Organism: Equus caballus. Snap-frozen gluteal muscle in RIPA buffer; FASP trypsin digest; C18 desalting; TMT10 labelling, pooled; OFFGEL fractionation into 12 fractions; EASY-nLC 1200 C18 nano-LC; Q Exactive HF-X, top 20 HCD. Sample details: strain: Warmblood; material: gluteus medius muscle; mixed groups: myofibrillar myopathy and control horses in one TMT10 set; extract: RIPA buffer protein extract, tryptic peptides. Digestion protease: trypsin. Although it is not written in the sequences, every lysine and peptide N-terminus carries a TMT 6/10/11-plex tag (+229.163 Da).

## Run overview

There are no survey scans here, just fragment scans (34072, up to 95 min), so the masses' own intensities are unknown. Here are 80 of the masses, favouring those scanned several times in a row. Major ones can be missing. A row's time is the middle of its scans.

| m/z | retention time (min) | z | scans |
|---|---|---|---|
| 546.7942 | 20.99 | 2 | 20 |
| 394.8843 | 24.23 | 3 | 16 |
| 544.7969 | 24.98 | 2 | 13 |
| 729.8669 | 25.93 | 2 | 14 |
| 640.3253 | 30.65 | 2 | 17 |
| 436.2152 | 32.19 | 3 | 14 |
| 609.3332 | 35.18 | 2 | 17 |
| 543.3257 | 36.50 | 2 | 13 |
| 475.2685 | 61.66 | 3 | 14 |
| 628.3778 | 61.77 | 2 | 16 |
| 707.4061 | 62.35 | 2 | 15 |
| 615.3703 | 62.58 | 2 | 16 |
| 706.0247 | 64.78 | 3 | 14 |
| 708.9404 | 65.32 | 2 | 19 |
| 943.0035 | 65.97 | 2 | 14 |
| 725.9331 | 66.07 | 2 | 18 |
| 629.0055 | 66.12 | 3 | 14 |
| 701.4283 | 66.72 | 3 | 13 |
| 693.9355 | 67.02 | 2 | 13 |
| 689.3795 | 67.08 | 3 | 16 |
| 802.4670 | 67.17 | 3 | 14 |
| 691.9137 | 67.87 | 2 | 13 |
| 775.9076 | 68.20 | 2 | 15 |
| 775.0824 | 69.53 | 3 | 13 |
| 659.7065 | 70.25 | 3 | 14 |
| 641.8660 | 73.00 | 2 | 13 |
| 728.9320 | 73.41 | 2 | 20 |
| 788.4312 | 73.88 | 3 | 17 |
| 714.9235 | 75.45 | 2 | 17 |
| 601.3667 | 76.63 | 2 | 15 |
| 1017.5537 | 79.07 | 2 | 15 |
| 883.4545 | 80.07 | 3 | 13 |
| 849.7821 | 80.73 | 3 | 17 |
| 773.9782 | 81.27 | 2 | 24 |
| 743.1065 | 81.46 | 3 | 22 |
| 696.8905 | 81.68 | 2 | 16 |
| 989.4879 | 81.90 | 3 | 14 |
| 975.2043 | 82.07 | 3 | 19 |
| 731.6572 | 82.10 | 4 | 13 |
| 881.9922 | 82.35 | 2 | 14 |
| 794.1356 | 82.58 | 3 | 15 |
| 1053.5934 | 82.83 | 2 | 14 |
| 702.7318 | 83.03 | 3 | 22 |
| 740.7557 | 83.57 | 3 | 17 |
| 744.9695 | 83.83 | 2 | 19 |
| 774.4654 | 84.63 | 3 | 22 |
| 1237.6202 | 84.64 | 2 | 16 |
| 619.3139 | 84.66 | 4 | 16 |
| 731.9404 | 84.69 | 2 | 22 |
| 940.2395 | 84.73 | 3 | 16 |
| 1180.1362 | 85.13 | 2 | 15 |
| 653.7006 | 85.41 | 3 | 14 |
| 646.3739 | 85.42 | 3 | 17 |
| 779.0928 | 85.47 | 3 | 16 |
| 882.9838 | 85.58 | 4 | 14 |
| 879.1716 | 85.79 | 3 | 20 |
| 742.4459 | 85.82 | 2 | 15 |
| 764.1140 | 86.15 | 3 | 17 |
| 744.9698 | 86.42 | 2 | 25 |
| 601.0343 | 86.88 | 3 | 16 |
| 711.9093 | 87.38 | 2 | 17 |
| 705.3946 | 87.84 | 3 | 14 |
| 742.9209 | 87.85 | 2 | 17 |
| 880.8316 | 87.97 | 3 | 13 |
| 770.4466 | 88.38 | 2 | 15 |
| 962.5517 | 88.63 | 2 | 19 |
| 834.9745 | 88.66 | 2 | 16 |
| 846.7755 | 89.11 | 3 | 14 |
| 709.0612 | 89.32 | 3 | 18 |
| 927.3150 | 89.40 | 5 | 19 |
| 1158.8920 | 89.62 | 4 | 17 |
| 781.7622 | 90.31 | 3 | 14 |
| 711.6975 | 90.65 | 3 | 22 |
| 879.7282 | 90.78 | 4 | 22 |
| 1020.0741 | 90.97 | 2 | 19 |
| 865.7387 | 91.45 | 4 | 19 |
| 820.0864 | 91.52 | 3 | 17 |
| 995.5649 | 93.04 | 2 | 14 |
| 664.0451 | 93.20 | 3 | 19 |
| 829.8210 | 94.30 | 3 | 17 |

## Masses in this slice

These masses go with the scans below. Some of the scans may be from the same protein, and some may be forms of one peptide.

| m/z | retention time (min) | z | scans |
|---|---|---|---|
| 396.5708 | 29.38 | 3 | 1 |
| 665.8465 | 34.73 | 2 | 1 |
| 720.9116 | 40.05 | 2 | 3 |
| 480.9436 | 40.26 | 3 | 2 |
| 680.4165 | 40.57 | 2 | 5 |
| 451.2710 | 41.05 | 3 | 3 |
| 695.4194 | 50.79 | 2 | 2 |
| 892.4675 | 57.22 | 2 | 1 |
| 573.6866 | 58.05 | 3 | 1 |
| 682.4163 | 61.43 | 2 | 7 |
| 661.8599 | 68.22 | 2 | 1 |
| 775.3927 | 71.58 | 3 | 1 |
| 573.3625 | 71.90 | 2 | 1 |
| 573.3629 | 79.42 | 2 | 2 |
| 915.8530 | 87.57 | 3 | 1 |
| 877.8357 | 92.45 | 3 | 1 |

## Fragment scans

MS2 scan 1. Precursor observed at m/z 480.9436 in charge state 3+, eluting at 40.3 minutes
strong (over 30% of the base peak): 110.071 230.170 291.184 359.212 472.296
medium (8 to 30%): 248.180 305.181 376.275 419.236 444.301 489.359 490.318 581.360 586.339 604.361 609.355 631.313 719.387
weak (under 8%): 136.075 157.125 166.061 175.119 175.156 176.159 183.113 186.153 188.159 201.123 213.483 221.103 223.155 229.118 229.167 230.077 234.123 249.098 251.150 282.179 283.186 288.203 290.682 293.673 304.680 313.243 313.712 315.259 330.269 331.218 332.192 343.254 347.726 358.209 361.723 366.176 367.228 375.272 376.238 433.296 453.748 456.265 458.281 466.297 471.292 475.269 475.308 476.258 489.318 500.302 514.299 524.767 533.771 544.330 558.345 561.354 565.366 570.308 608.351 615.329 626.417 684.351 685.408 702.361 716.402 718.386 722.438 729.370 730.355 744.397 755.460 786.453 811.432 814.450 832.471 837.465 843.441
Fragment ions: 110.071 imm(H); 472.296 b2; 230.170 intact tag; 359.212 b1; 609.355 b3; 376.275 y1; 305.181 b3²⁺; 719.387 y4; 604.361 y3; 581.360 a3; 490.318 y2; 444.301 a2; 419.236 b5²⁺; 702.361 y4-NH3; 251.150 internal-LH; 331.218 a1; 832.471 y5; 223.155 internal-LH-CO; 476.258 b6²⁺; 229.118 internal-LD; 837.465 b5; 361.723 b4²⁺; 201.123 internal-LD-CO; 475.269 prec-NH3³⁺; 524.767 b7-NH3²⁺; 366.176 internal-HLD; 722.438 b4; 230.077 internal-DN
Sequence: ELHLDNNK [0.99]
Protein: Decorin (DCN, O46542) (or a close relative)
Looks chimeric with: EVQVEHIK (3+), giving 458.281 b2; 489.359 y2; 586.339 b3; 626.417 y3; 685.408 b4; 755.460 y4; 814.450 b5

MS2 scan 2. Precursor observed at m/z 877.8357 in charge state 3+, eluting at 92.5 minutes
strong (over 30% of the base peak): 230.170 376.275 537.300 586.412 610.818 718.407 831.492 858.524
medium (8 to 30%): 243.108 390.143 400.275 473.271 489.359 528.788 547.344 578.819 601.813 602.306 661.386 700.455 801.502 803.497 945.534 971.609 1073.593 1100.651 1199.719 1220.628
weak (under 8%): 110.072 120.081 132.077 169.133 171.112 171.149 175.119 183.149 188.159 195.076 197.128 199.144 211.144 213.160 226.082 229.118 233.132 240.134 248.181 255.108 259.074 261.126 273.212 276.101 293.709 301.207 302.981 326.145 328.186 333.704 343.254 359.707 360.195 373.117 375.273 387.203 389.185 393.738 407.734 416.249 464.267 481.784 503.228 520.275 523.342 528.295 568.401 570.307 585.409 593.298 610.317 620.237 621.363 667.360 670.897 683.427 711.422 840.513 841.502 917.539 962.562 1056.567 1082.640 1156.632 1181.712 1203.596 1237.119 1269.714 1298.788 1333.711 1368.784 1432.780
Fragment ions: 586.412 y3; 376.275 y1; 230.170 intact tag; 831.492 b6; 858.524 y6; 718.407 b5; 945.534 b7; 1073.593 b8; 700.455 y4; 400.275 b2; 801.502 y5; 243.108 internal-NQ; 971.609 y7; 1220.628 b9; 661.386 b4; 547.344 b3; 1199.719 y9; 489.359 y2; 1100.651 y8; 803.497 a6; 390.143 internal-NQM[Oxidation]; 233.132 internal-M[Oxidation]I-CO; 276.101 internal-QM[Oxidation]; 840.513 y6-H2O; 229.118 internal-VE; 1333.711 b10; 301.207 b1; 1298.788 y10; 293.709 y3²⁺; 120.081 imm(F); 1156.632 b9-CH4SO; 261.126 internal-M[Oxidation]I; 1082.640 y8-H2O; 199.144 internal-VV; 171.149 internal-VV-CO; 841.502 y6-NH3; 1056.567 b8-NH3; 273.212 a1; 1269.714 b10-CH4SO; 328.186 internal-VVE; 1181.712 y9-H2O; 568.401 y3-H2O; 213.160 internal-IV; 360.195 internal-M[Oxidation]IV; 1432.780 b11; 1368.784 b11-CH4SO; 183.149 internal-PL-CO; 503.228 internal-LNQM[Oxidation]; 211.144 internal-PL; 1203.596 b9-NH3; 683.427 y4-NH3; 389.185 internal-QM[Oxidation]I; 917.539 a7; 171.112 internal-GL
Sequence: AVFNGLNQM[Oxidation]IVVELGTNPLK [0.99]
Protein: Decorin (DCN, O46542)

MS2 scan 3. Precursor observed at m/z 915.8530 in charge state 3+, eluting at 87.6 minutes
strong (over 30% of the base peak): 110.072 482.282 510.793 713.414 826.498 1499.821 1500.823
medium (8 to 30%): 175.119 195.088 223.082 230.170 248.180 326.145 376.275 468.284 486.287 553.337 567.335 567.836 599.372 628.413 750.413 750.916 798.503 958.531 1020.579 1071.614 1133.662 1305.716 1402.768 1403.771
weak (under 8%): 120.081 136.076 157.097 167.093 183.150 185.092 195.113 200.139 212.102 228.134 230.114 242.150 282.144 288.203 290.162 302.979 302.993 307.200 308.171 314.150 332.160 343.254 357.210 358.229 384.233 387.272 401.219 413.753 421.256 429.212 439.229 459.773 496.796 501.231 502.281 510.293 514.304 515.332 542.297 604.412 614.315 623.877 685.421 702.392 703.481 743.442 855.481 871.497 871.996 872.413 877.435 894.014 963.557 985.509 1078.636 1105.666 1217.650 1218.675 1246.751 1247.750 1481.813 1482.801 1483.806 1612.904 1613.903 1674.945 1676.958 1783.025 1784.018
Fragment ions: 510.793 b7²⁺; 1500.823 y13 iso1; 110.072 imm(H); 713.414 b4; 826.498 b5; 1499.821 y13; 482.282 b6²⁺; 1403.771 y12 iso1; 628.413 y5; 1402.768 y12; 230.170 intact tag; 750.916 y13²⁺ iso1; 567.836 b8²⁺ iso1; 567.335 b8²⁺; 958.531 y8; 750.413 y13²⁺; 1133.662 b8; 175.119 y1; 599.372 b3; 1020.579 b7; 195.088 internal-HG; 798.503 a5; 486.287 b2; 1305.716 y11; 1071.614 y9; 1247.750 b9 iso1; 120.081 imm(F); 332.160 internal-PSF; 308.171 internal-IHG; 1613.903 y14 iso1; 429.212 internal-PPSF; 963.557 b6; 1246.751 b9; 1105.666 a8; 358.229 b1; 623.877 b9²⁺; 314.150 internal-PSF-H2O; 542.297 internal-PPSFI; 1483.806 y13-NH3 iso1; 1218.675 y10; 1784.018 y16 iso1; 1482.801 y13-NH3; 185.092 internal-PS; 871.497 y7; 282.144 internal-PPS; 743.442 y6; 1612.904 y14; 685.421 a4; 242.150 internal-QL; 515.332 y4; 195.113 internal-PP; 228.134 internal-LN; 1481.813 y13-H2O; 502.281 b7-NH3²⁺; 157.097 internal-PS-CO; 1783.025 y16; 387.272 y3; 167.093 internal-HG-CO; 1674.945 b13; 421.256 internal-IHGL; 200.139 internal-LN-CO; 288.203 y2
Sequence: QQLNIHGLLPPSFISQDIQVLR [0.99]
Protein: Malic enzyme (ME1, A0A3Q2LP79)

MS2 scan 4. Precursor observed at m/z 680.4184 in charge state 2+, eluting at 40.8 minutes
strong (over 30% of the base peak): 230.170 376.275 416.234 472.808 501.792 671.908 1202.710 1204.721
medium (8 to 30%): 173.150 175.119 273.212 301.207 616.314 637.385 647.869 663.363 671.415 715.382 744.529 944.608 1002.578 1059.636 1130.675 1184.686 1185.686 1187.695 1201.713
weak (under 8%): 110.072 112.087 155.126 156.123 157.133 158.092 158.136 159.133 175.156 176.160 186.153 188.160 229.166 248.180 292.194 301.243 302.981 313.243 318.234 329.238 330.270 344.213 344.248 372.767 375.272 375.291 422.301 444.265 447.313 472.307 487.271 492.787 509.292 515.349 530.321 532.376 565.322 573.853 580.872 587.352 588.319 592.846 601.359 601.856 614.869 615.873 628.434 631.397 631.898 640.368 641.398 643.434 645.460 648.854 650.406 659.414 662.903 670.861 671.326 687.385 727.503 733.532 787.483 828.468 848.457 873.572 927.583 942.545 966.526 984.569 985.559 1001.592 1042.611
Fragment ions: 230.170 intact tag; 671.908 prec-NH3²⁺; 472.808 y6²⁺; 376.275 y1; 416.234 b2; 944.608 y6; 616.314 b4; 671.415 prec-H2O²⁺; 301.207 b1; 273.212 a1; 715.382 b5; 744.529 y4; 1059.636 y7; 984.569 b7; 828.468 b6; 927.583 y6-NH3; 628.434 y3-NH3; 1042.611 y7-NH3; 873.572 y5; 487.271 b3; 492.787 b7²⁺; 372.767 y4²⁺; 588.319 a4; 530.321 y7²⁺; 515.349 y2-NH3; 727.503 y4-NH3; 112.087 imm(R-NH3); 687.385 a5; 532.376 y2; 645.460 y3
Sequence: ADAEVLRK [0.99]
Protein: Annexin (ANXA5, A0A3Q2I5B6)

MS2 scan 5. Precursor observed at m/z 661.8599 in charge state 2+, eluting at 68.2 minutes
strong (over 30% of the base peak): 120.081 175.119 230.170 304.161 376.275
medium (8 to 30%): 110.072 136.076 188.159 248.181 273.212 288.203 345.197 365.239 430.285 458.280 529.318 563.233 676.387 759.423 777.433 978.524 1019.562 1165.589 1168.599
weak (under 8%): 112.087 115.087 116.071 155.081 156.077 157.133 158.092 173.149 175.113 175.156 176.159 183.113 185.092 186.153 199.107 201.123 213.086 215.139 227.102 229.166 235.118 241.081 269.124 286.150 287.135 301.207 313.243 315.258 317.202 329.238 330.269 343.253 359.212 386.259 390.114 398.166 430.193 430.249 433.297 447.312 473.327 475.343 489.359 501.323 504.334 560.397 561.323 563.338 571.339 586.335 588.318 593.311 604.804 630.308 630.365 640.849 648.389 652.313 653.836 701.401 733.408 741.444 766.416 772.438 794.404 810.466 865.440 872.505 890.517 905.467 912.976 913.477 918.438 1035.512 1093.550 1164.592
Fragment ions: 230.170 intact tag; 175.119 y1; 120.081 imm(F); 304.161 y2; 345.197 b1; 529.318 b3; 978.524 y8; 676.387 b4; 777.433 b5; 458.280 b2; 759.423 b5-H2O; 1019.562 b7; 430.285 a2; 158.092 y1-NH3; 648.389 a4; 501.323 a3; 112.087 imm(R-NH3); 890.517 b6; 865.440 y7; 794.404 y6; 317.202 a1; 872.505 b6-H2O; 287.135 y2-NH3; 286.150 y2-H2O; 630.308 y5-NH3
Sequence: DLAFTLEER [0.99]
Protein: Malic enzyme (ME1, A0A3Q2LP79)

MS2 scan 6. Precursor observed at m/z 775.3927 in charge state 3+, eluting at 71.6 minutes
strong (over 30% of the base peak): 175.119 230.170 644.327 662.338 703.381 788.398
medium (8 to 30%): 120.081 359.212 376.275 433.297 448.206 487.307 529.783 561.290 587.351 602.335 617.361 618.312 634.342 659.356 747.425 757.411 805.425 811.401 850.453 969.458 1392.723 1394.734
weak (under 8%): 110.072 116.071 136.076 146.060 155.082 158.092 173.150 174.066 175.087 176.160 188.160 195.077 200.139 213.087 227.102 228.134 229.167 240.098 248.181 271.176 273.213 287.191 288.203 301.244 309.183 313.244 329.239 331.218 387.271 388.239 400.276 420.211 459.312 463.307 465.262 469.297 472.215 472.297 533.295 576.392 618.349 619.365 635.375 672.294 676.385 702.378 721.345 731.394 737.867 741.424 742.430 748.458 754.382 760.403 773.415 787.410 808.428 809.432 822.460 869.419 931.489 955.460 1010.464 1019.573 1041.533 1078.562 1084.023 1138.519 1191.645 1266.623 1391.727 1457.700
Fragment ions: 230.170 intact tag; 175.119 y1; 703.381 b5; 529.783 y9²⁺; 120.081 imm(F); 811.401 y14²⁺; 587.351 y5; 487.307 b3; 850.453 b6; 969.458 b16²⁺; 773.415 y7; 387.271 y3; 287.191 b1; 388.239 b2; 158.092 y1-NH3; 1266.623 b10; 271.176 y2-NH3; 869.419 b14²⁺; 702.378 y6; 465.262 y8²⁺; 737.867 y13²⁺; 1457.700 y13-NH3; 822.460 a6; 472.215 internal-DERA; 1041.533 y9-NH3; 459.312 a3; 469.297 b3-H2O; 288.203 y2
Sequence: GTVTDFPGFDERADAEVLR [0.99]
Protein: Annexin (ANXA5, A0A3Q2I5B6)

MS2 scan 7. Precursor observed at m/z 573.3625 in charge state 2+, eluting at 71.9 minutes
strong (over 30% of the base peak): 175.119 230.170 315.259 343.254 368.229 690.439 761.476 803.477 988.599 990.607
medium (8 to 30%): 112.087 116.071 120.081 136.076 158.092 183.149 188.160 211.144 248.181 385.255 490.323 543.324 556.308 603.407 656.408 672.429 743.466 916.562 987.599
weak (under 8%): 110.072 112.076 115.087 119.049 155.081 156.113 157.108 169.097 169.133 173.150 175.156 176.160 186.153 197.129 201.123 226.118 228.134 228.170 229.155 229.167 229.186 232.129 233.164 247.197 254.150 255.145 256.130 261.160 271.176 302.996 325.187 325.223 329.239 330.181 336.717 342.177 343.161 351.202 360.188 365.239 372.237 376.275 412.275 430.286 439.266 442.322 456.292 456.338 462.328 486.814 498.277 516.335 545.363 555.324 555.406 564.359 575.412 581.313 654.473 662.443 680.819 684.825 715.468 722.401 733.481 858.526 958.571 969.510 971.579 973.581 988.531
Fragment ions: 230.170 intact tag; 175.119 y1; 343.254 b1; 368.229 y3-NH3; 803.477 y7; 761.476 b5; 315.259 a1; 603.407 b3; 120.081 imm(F); 158.092 y1-NH3; 385.255 y3; 743.466 b5-H2O; 112.087 imm(R-NH3); 543.324 y5; 271.176 y2-NH3; 456.338 b2; 733.481 a5; 575.412 a3; 564.359 prec-H2O²⁺; 858.526 b6; 157.108 y1-H2O; 228.134 y4-NH3²⁺; 256.130 internal-ASP
Sequence: LLFASPLR [0.70]; something else [0.30]

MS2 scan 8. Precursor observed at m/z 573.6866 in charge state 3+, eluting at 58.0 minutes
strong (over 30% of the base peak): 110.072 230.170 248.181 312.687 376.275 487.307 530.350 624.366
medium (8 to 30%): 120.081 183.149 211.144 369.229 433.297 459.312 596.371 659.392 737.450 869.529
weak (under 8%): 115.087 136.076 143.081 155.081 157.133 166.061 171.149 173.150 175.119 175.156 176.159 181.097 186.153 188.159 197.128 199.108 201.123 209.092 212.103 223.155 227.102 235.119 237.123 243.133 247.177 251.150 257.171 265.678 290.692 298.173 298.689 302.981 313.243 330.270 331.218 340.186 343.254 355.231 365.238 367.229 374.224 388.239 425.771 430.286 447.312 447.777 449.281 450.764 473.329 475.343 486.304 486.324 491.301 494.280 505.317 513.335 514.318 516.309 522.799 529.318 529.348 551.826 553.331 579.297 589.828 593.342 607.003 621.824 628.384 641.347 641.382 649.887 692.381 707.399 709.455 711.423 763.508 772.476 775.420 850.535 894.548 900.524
Fragment ions: 110.072 imm(H); 530.350 y3; 487.307 b3; 312.687 b4²⁺; 624.366 b4; 230.170 intact tag; 376.275 y1; 183.149 internal-LP-CO; 211.144 internal-LP; 433.297 y2; 459.312 a3; 869.529 y6; 737.450 b5; 659.392 y4; 596.371 a4; 369.229 b5²⁺; 340.186 internal-PLE; 388.239 b2; 265.678 y3²⁺; 641.382 y4-H2O; 850.535 b6; 772.476 y5; 709.455 a5; 331.218 b1; 425.771 b6²⁺; 209.092 internal-EP-H2O; 155.081 internal-PG; 243.133 internal-LE; 227.102 internal-EP; 251.150 internal-HI; 223.155 internal-HI-CO; 199.108 internal-EP-CO
Sequence: TGVHILPLEPGK [0.99]
Protein: Alpha-2-macroglobulin (A2M, F6QAD8)

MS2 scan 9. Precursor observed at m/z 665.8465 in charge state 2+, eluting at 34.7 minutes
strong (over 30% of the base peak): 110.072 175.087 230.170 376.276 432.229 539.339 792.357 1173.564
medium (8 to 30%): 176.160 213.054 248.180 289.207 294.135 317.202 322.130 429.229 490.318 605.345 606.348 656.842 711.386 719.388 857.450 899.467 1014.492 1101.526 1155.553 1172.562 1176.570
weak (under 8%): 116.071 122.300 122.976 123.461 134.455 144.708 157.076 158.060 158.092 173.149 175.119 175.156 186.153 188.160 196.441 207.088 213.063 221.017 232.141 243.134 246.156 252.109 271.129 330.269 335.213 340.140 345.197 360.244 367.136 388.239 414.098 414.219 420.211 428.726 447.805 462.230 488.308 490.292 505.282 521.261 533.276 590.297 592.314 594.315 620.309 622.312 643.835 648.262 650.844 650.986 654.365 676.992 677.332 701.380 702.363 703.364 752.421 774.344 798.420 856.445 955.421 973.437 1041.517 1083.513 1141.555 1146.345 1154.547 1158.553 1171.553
Fragment ions: 230.170 intact tag; 539.339 y2; 792.357 b6; 432.229 b2; 376.276 y1; 899.467 y6; 656.842 prec-H2O²⁺; 289.207 a1; 317.202 b1; 711.386 y4; 1014.492 y7; 798.420 y5; 533.276 b3; 955.421 b7; 677.332 b5; 620.309 b4; 654.365 y3; 592.314 a4; 414.219 b2-H2O; 505.282 a3; 774.344 b6-H2O
Sequence: SDTSGDYK [0.99]
Protein: Annexin (ANXA5, A0A3Q2I5B6)

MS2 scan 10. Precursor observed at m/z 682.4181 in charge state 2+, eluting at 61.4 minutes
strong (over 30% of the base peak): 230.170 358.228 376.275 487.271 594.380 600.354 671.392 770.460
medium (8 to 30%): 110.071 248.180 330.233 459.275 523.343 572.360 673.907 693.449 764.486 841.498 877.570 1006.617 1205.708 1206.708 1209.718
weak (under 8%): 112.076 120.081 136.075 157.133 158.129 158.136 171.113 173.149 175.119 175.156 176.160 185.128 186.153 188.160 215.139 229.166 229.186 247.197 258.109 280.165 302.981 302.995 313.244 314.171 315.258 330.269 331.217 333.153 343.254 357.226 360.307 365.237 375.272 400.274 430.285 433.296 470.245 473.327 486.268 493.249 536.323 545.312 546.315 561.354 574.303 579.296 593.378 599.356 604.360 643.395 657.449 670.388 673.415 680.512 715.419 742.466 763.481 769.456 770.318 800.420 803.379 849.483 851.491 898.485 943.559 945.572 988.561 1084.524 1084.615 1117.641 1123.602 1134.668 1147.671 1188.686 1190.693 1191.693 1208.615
Fragment ions: 230.170 intact tag; 487.271 b2; 671.392 b4; 594.380 y3; 376.275 y1; 358.228 b1; 600.354 b3; 770.460 b5; 523.343 y2; 764.486 y5; 841.498 b6; 693.449 y4; 459.275 a2; 330.233 a1; 572.360 a3; 877.570 y6; 1006.617 y7; 673.907 prec-NH3²⁺; 988.561 b7; 742.466 a5; 643.395 a4; 120.081 imm(F); 314.171 internal-EIA; 673.415 prec-H2O²⁺; 171.113 internal-AV; 185.128 internal-IA; 157.133 internal-IA-CO; 470.245 b2-NH3
Sequence: QEIAVAFK [0.99]
Protein: Annexin (ANXA5, A0A3Q2I5B6)

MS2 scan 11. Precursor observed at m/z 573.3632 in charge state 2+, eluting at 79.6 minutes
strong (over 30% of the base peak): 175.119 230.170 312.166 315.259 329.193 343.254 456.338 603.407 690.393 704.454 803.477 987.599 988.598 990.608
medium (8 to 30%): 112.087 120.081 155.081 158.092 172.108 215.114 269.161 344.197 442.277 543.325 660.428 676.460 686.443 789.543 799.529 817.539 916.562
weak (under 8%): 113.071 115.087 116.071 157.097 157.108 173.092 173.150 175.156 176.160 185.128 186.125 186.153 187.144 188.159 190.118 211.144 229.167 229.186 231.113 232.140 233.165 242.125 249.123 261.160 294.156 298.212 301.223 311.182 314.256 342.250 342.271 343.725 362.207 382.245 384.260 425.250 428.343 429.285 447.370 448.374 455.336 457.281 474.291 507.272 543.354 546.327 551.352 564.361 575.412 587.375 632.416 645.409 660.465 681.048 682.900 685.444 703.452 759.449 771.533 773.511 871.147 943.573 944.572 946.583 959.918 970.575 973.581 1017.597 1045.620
Fragment ions: 230.170 intact tag; 343.254 b1; 175.119 y1; 803.477 y7; 456.338 b2; 315.259 a1; 603.407 b3; 690.393 y6; 543.325 y5; 158.092 y1-NH3; 112.087 imm(R-NH3); 120.081 imm(F); 428.343 a2; 575.412 a3; 157.108 y1-H2O; 564.361 prec-H2O²⁺
Sequence: LLFAPSLR [0.90]
Protein: TLE family member 2, transcriptional corepressor (TLE2, F6Z2K2)

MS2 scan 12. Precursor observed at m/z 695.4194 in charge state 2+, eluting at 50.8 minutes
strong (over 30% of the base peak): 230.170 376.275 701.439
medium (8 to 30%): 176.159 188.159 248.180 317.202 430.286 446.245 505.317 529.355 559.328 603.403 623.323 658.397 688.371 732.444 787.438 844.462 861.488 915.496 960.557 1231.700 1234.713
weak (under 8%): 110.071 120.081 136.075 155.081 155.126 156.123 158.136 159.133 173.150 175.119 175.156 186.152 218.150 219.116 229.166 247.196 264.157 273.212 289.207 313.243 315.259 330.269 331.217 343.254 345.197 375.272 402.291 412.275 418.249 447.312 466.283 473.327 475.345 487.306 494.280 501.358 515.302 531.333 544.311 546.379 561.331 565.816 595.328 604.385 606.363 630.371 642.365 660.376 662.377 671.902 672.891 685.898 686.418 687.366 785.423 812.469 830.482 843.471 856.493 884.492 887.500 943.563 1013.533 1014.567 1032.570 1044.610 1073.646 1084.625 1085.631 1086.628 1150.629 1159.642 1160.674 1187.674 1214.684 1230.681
Fragment ions: 230.170 intact tag; 376.275 y1; 317.202 b1; 430.286 b2; 603.403 y3; 658.397 b4; 529.355 b3; 861.488 y5; 732.444 y4; 960.557 y6; 787.438 b5; 844.462 y5-NH3; 402.291 a2; 1014.567 b7; 686.418 prec-H2O²⁺; 1073.646 y7; 289.207 a1; 501.358 a3; 843.471 y5-H2O; 412.275 b2-H2O
Sequence: SIVEENIK [0.65]; SVIEENIK [0.10]; something else [0.25]

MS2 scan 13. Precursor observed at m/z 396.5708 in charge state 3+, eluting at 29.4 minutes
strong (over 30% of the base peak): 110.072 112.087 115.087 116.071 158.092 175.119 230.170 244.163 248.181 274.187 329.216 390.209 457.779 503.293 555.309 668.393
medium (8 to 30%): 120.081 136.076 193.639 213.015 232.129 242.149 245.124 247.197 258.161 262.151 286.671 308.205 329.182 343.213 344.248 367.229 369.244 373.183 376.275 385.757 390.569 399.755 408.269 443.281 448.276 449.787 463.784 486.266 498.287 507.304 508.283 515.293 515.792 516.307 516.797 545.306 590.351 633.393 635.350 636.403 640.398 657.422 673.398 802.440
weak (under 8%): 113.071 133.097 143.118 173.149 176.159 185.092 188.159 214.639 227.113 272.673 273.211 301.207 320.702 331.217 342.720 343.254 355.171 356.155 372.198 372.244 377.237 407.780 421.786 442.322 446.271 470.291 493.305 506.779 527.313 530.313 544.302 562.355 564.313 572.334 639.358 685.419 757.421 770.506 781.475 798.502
Fragment ions: 175.119 y1; 503.293 y4; 230.170 intact tag; 555.309 b3-NH3; 390.209 y3; 158.092 y1-NH3; 112.087 imm(R-NH3); 668.393 b4-NH3; 343.213 b4²⁺; 262.151 y2; 463.784 b6²⁺; 399.755 b5²⁺; 373.183 y3-NH3; 498.287 b2-NH3; 193.639 b1²⁺; 286.671 b3²⁺; 673.398 y6; 245.124 y2-NH3; 802.440 y7; 329.182 internal-LQS; 486.266 y4-NH3; 507.304 b7²⁺; 390.569 prec-H2O³⁺; 657.422 a4; 258.161 b2²⁺; 372.198 y3-H2O; 685.419 b4; 572.334 b3; 781.475 b5-NH3; 798.502 b5; 770.506 a5
Sequence: REGILQSR [0.99]
Protein: Parvin alpha (PARVA, A0A9L0SEV0)

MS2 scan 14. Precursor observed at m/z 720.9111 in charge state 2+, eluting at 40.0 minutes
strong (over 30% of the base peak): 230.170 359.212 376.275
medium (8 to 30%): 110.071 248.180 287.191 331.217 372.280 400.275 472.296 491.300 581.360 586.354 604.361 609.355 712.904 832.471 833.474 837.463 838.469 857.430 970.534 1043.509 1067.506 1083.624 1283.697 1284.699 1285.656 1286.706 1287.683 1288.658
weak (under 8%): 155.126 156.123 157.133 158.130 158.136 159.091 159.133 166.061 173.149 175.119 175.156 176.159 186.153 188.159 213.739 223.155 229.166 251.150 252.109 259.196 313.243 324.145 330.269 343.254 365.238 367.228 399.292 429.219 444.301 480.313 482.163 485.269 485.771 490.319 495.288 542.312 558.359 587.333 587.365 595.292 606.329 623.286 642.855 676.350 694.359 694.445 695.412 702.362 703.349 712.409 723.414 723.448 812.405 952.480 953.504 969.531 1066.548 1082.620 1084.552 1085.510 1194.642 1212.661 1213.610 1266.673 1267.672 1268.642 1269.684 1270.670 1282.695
The same neutral mass as scan 1, in a different charge state and at about the same time. Shared peaks include scan 1's b1, b2, b3, b5, y1, y2, y3 and y5.
Fragment ions: 230.170 intact tag; 359.212 b1; 376.275 y1; 609.355 b3; 472.296 b2; 604.361 y3; 586.354 y3-H2O; 110.071 imm(H); 331.217 a1; 837.463 b5; 832.471 y5; 581.360 a3; 969.531 y6; 444.301 a2; 490.319 y2; 702.362 y4-NH3; 1082.620 y7; 485.269 y6²⁺; 587.333 y3-NH3
Sequence: ELHLDNNK [0.99]
Protein: Decorin (DCN, O46542) (or a close relative)

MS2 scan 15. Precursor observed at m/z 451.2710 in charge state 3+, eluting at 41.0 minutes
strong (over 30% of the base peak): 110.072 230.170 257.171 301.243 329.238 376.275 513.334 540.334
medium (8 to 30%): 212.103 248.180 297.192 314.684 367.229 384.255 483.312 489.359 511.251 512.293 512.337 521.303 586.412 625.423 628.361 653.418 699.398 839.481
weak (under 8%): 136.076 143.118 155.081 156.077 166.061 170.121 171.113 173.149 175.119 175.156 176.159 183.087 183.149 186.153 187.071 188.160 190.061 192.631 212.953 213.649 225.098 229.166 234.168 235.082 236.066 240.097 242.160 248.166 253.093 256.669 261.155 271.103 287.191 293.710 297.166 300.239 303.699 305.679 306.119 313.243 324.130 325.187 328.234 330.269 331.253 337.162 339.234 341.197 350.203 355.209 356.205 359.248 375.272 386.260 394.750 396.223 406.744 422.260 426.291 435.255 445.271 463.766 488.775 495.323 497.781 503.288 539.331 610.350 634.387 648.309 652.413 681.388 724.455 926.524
Fragment ions: 376.275 y1; 230.170 intact tag; 540.334 b4; 110.072 imm(H); 329.238 b1; 513.334 y2; 257.171 y2²⁺; 301.243 a1; 653.418 b5; 628.361 y3; 625.423 a5; 839.481 b7; 483.312 b3; 699.398 y4; 314.684 y3²⁺; 212.103 internal-PGG; 512.293 y8²⁺; 512.337 a4; 511.251 internal-PGGLAD; 253.093 internal-DH; 305.679 y3-H2O²⁺; 350.203 y4²⁺; 341.197 y4-H2O²⁺; 325.187 internal-PGGL; 225.098 internal-DH-CO; 724.455 b6; 503.288 y8-H2O²⁺; 495.323 y2-H2O; 463.766 y7²⁺; 155.081 internal-PG; 681.388 y4-H2O; 396.223 internal-PGGLA; 610.350 y3-H2O; 445.271 prec-H2O³⁺; 143.118 internal-GL-CO; 324.130 internal-ADH; 926.524 y7; 171.113 internal-GL; 406.744 y5²⁺; 435.255 y6²⁺; 359.248 y1-NH3; 187.071 internal-AD; 426.291 b2; 488.775 b8²⁺
Sequence: VPGGLADHK [0.99]
Protein: Decorin (DCN, O46542)

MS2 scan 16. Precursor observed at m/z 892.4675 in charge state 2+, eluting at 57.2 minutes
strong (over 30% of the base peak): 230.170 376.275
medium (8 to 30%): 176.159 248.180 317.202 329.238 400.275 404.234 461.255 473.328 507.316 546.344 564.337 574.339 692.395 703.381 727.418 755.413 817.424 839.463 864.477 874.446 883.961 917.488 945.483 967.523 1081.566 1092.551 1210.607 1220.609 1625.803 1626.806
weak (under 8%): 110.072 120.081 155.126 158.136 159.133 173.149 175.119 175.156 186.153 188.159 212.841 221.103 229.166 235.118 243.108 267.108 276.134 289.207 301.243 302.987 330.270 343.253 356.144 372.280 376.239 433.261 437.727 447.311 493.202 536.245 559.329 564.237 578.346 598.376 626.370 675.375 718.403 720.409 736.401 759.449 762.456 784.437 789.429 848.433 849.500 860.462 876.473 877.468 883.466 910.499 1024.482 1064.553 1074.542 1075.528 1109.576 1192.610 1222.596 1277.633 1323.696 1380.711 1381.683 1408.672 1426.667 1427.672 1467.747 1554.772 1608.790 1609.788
Fragment ions: 230.170 intact tag; 376.275 y1; 564.337 y3; 461.255 b3; 945.483 b8; 317.202 b1; 574.339 b4; 546.344 a4; 883.961 prec-NH3²⁺; 703.381 b5; 839.463 y5; 692.395 y4; 874.446 b7; 1081.566 y8; 404.234 b2; 967.523 y7; 817.424 b6; 1220.609 b10; 1210.607 y9; 1092.551 b9; 507.316 y2; 917.488 a8; 883.466 prec-H2O²⁺; 289.207 a1; 1064.553 a9; 1277.633 b11; 910.499 y6; 376.239 a2; 675.375 y4-NH3; 1380.711 y11; 1467.747 y12; 1408.672 b12; 120.081 imm(F); 1192.610 a10; 433.261 a3; 1074.542 b9-H2O; 789.429 a6; 1323.696 y10; 1075.528 b9-NH3; 243.108 internal-NGA; 276.134 internal-FQ
Sequence: SSGIENGAFQGMK [0.99]
Protein: Decorin (DCN, O46542)

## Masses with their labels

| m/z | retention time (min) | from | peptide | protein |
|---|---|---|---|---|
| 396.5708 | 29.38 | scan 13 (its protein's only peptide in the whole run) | REGILQSR | PARVA (rests on one peptide) |
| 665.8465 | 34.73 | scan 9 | SDTSGDYK | ANXA5 |
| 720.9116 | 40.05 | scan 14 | ELHLDNNK | DCN (or a close relative) |
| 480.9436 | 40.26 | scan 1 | ELHLDNNK | DCN (or a close relative) |
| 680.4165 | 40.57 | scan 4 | ADAEVLRK | ANXA5 |
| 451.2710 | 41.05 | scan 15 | VPGGLADHK | DCN |
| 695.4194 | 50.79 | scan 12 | SIVEENIK (uncertain) | - |
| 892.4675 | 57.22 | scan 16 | SSGIENGAFQGMK | DCN |
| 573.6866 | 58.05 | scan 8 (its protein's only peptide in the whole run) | TGVHILPLEPGK | A2M (rests on one peptide) |
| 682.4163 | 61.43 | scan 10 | QEIAVAFK | ANXA5 |
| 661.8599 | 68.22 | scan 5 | DLAFTLEER | ME1 |
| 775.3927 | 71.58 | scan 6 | GTVTDFPGFDERADAEVLR | ANXA5 |
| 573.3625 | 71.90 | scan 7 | LLFASPLR (uncertain) | - |
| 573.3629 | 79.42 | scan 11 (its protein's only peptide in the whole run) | LLFAPSLR | TLE2 (rests on one peptide) |
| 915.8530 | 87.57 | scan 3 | QQLNIHGLLPPSFISQDIQVLR | ME1 |
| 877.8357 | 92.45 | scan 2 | AVFNGLNQM[Oxidation]IVVELGTNPLK | DCN |

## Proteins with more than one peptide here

- Scans 1, 2, 14, 15 and 16: 4 peptides of Decorin (DCN, O46542). These scans cover residues 169-201, 274-281 and 285-293 of its 360 residues. 1 of the peptides could also come from a close relative.
- Scans 3 and 5: 2 peptides of Malic enzyme (ME1, A0A3Q2LP79). These scans cover residues 12-42 of its 557 residues.
- Scans 4, 6, 9 and 10: 4 peptides of Annexin (ANXA5, A0A3Q2I5B6). These scans cover residues 36-55, 80-87 and 331-338 of its 350 residues.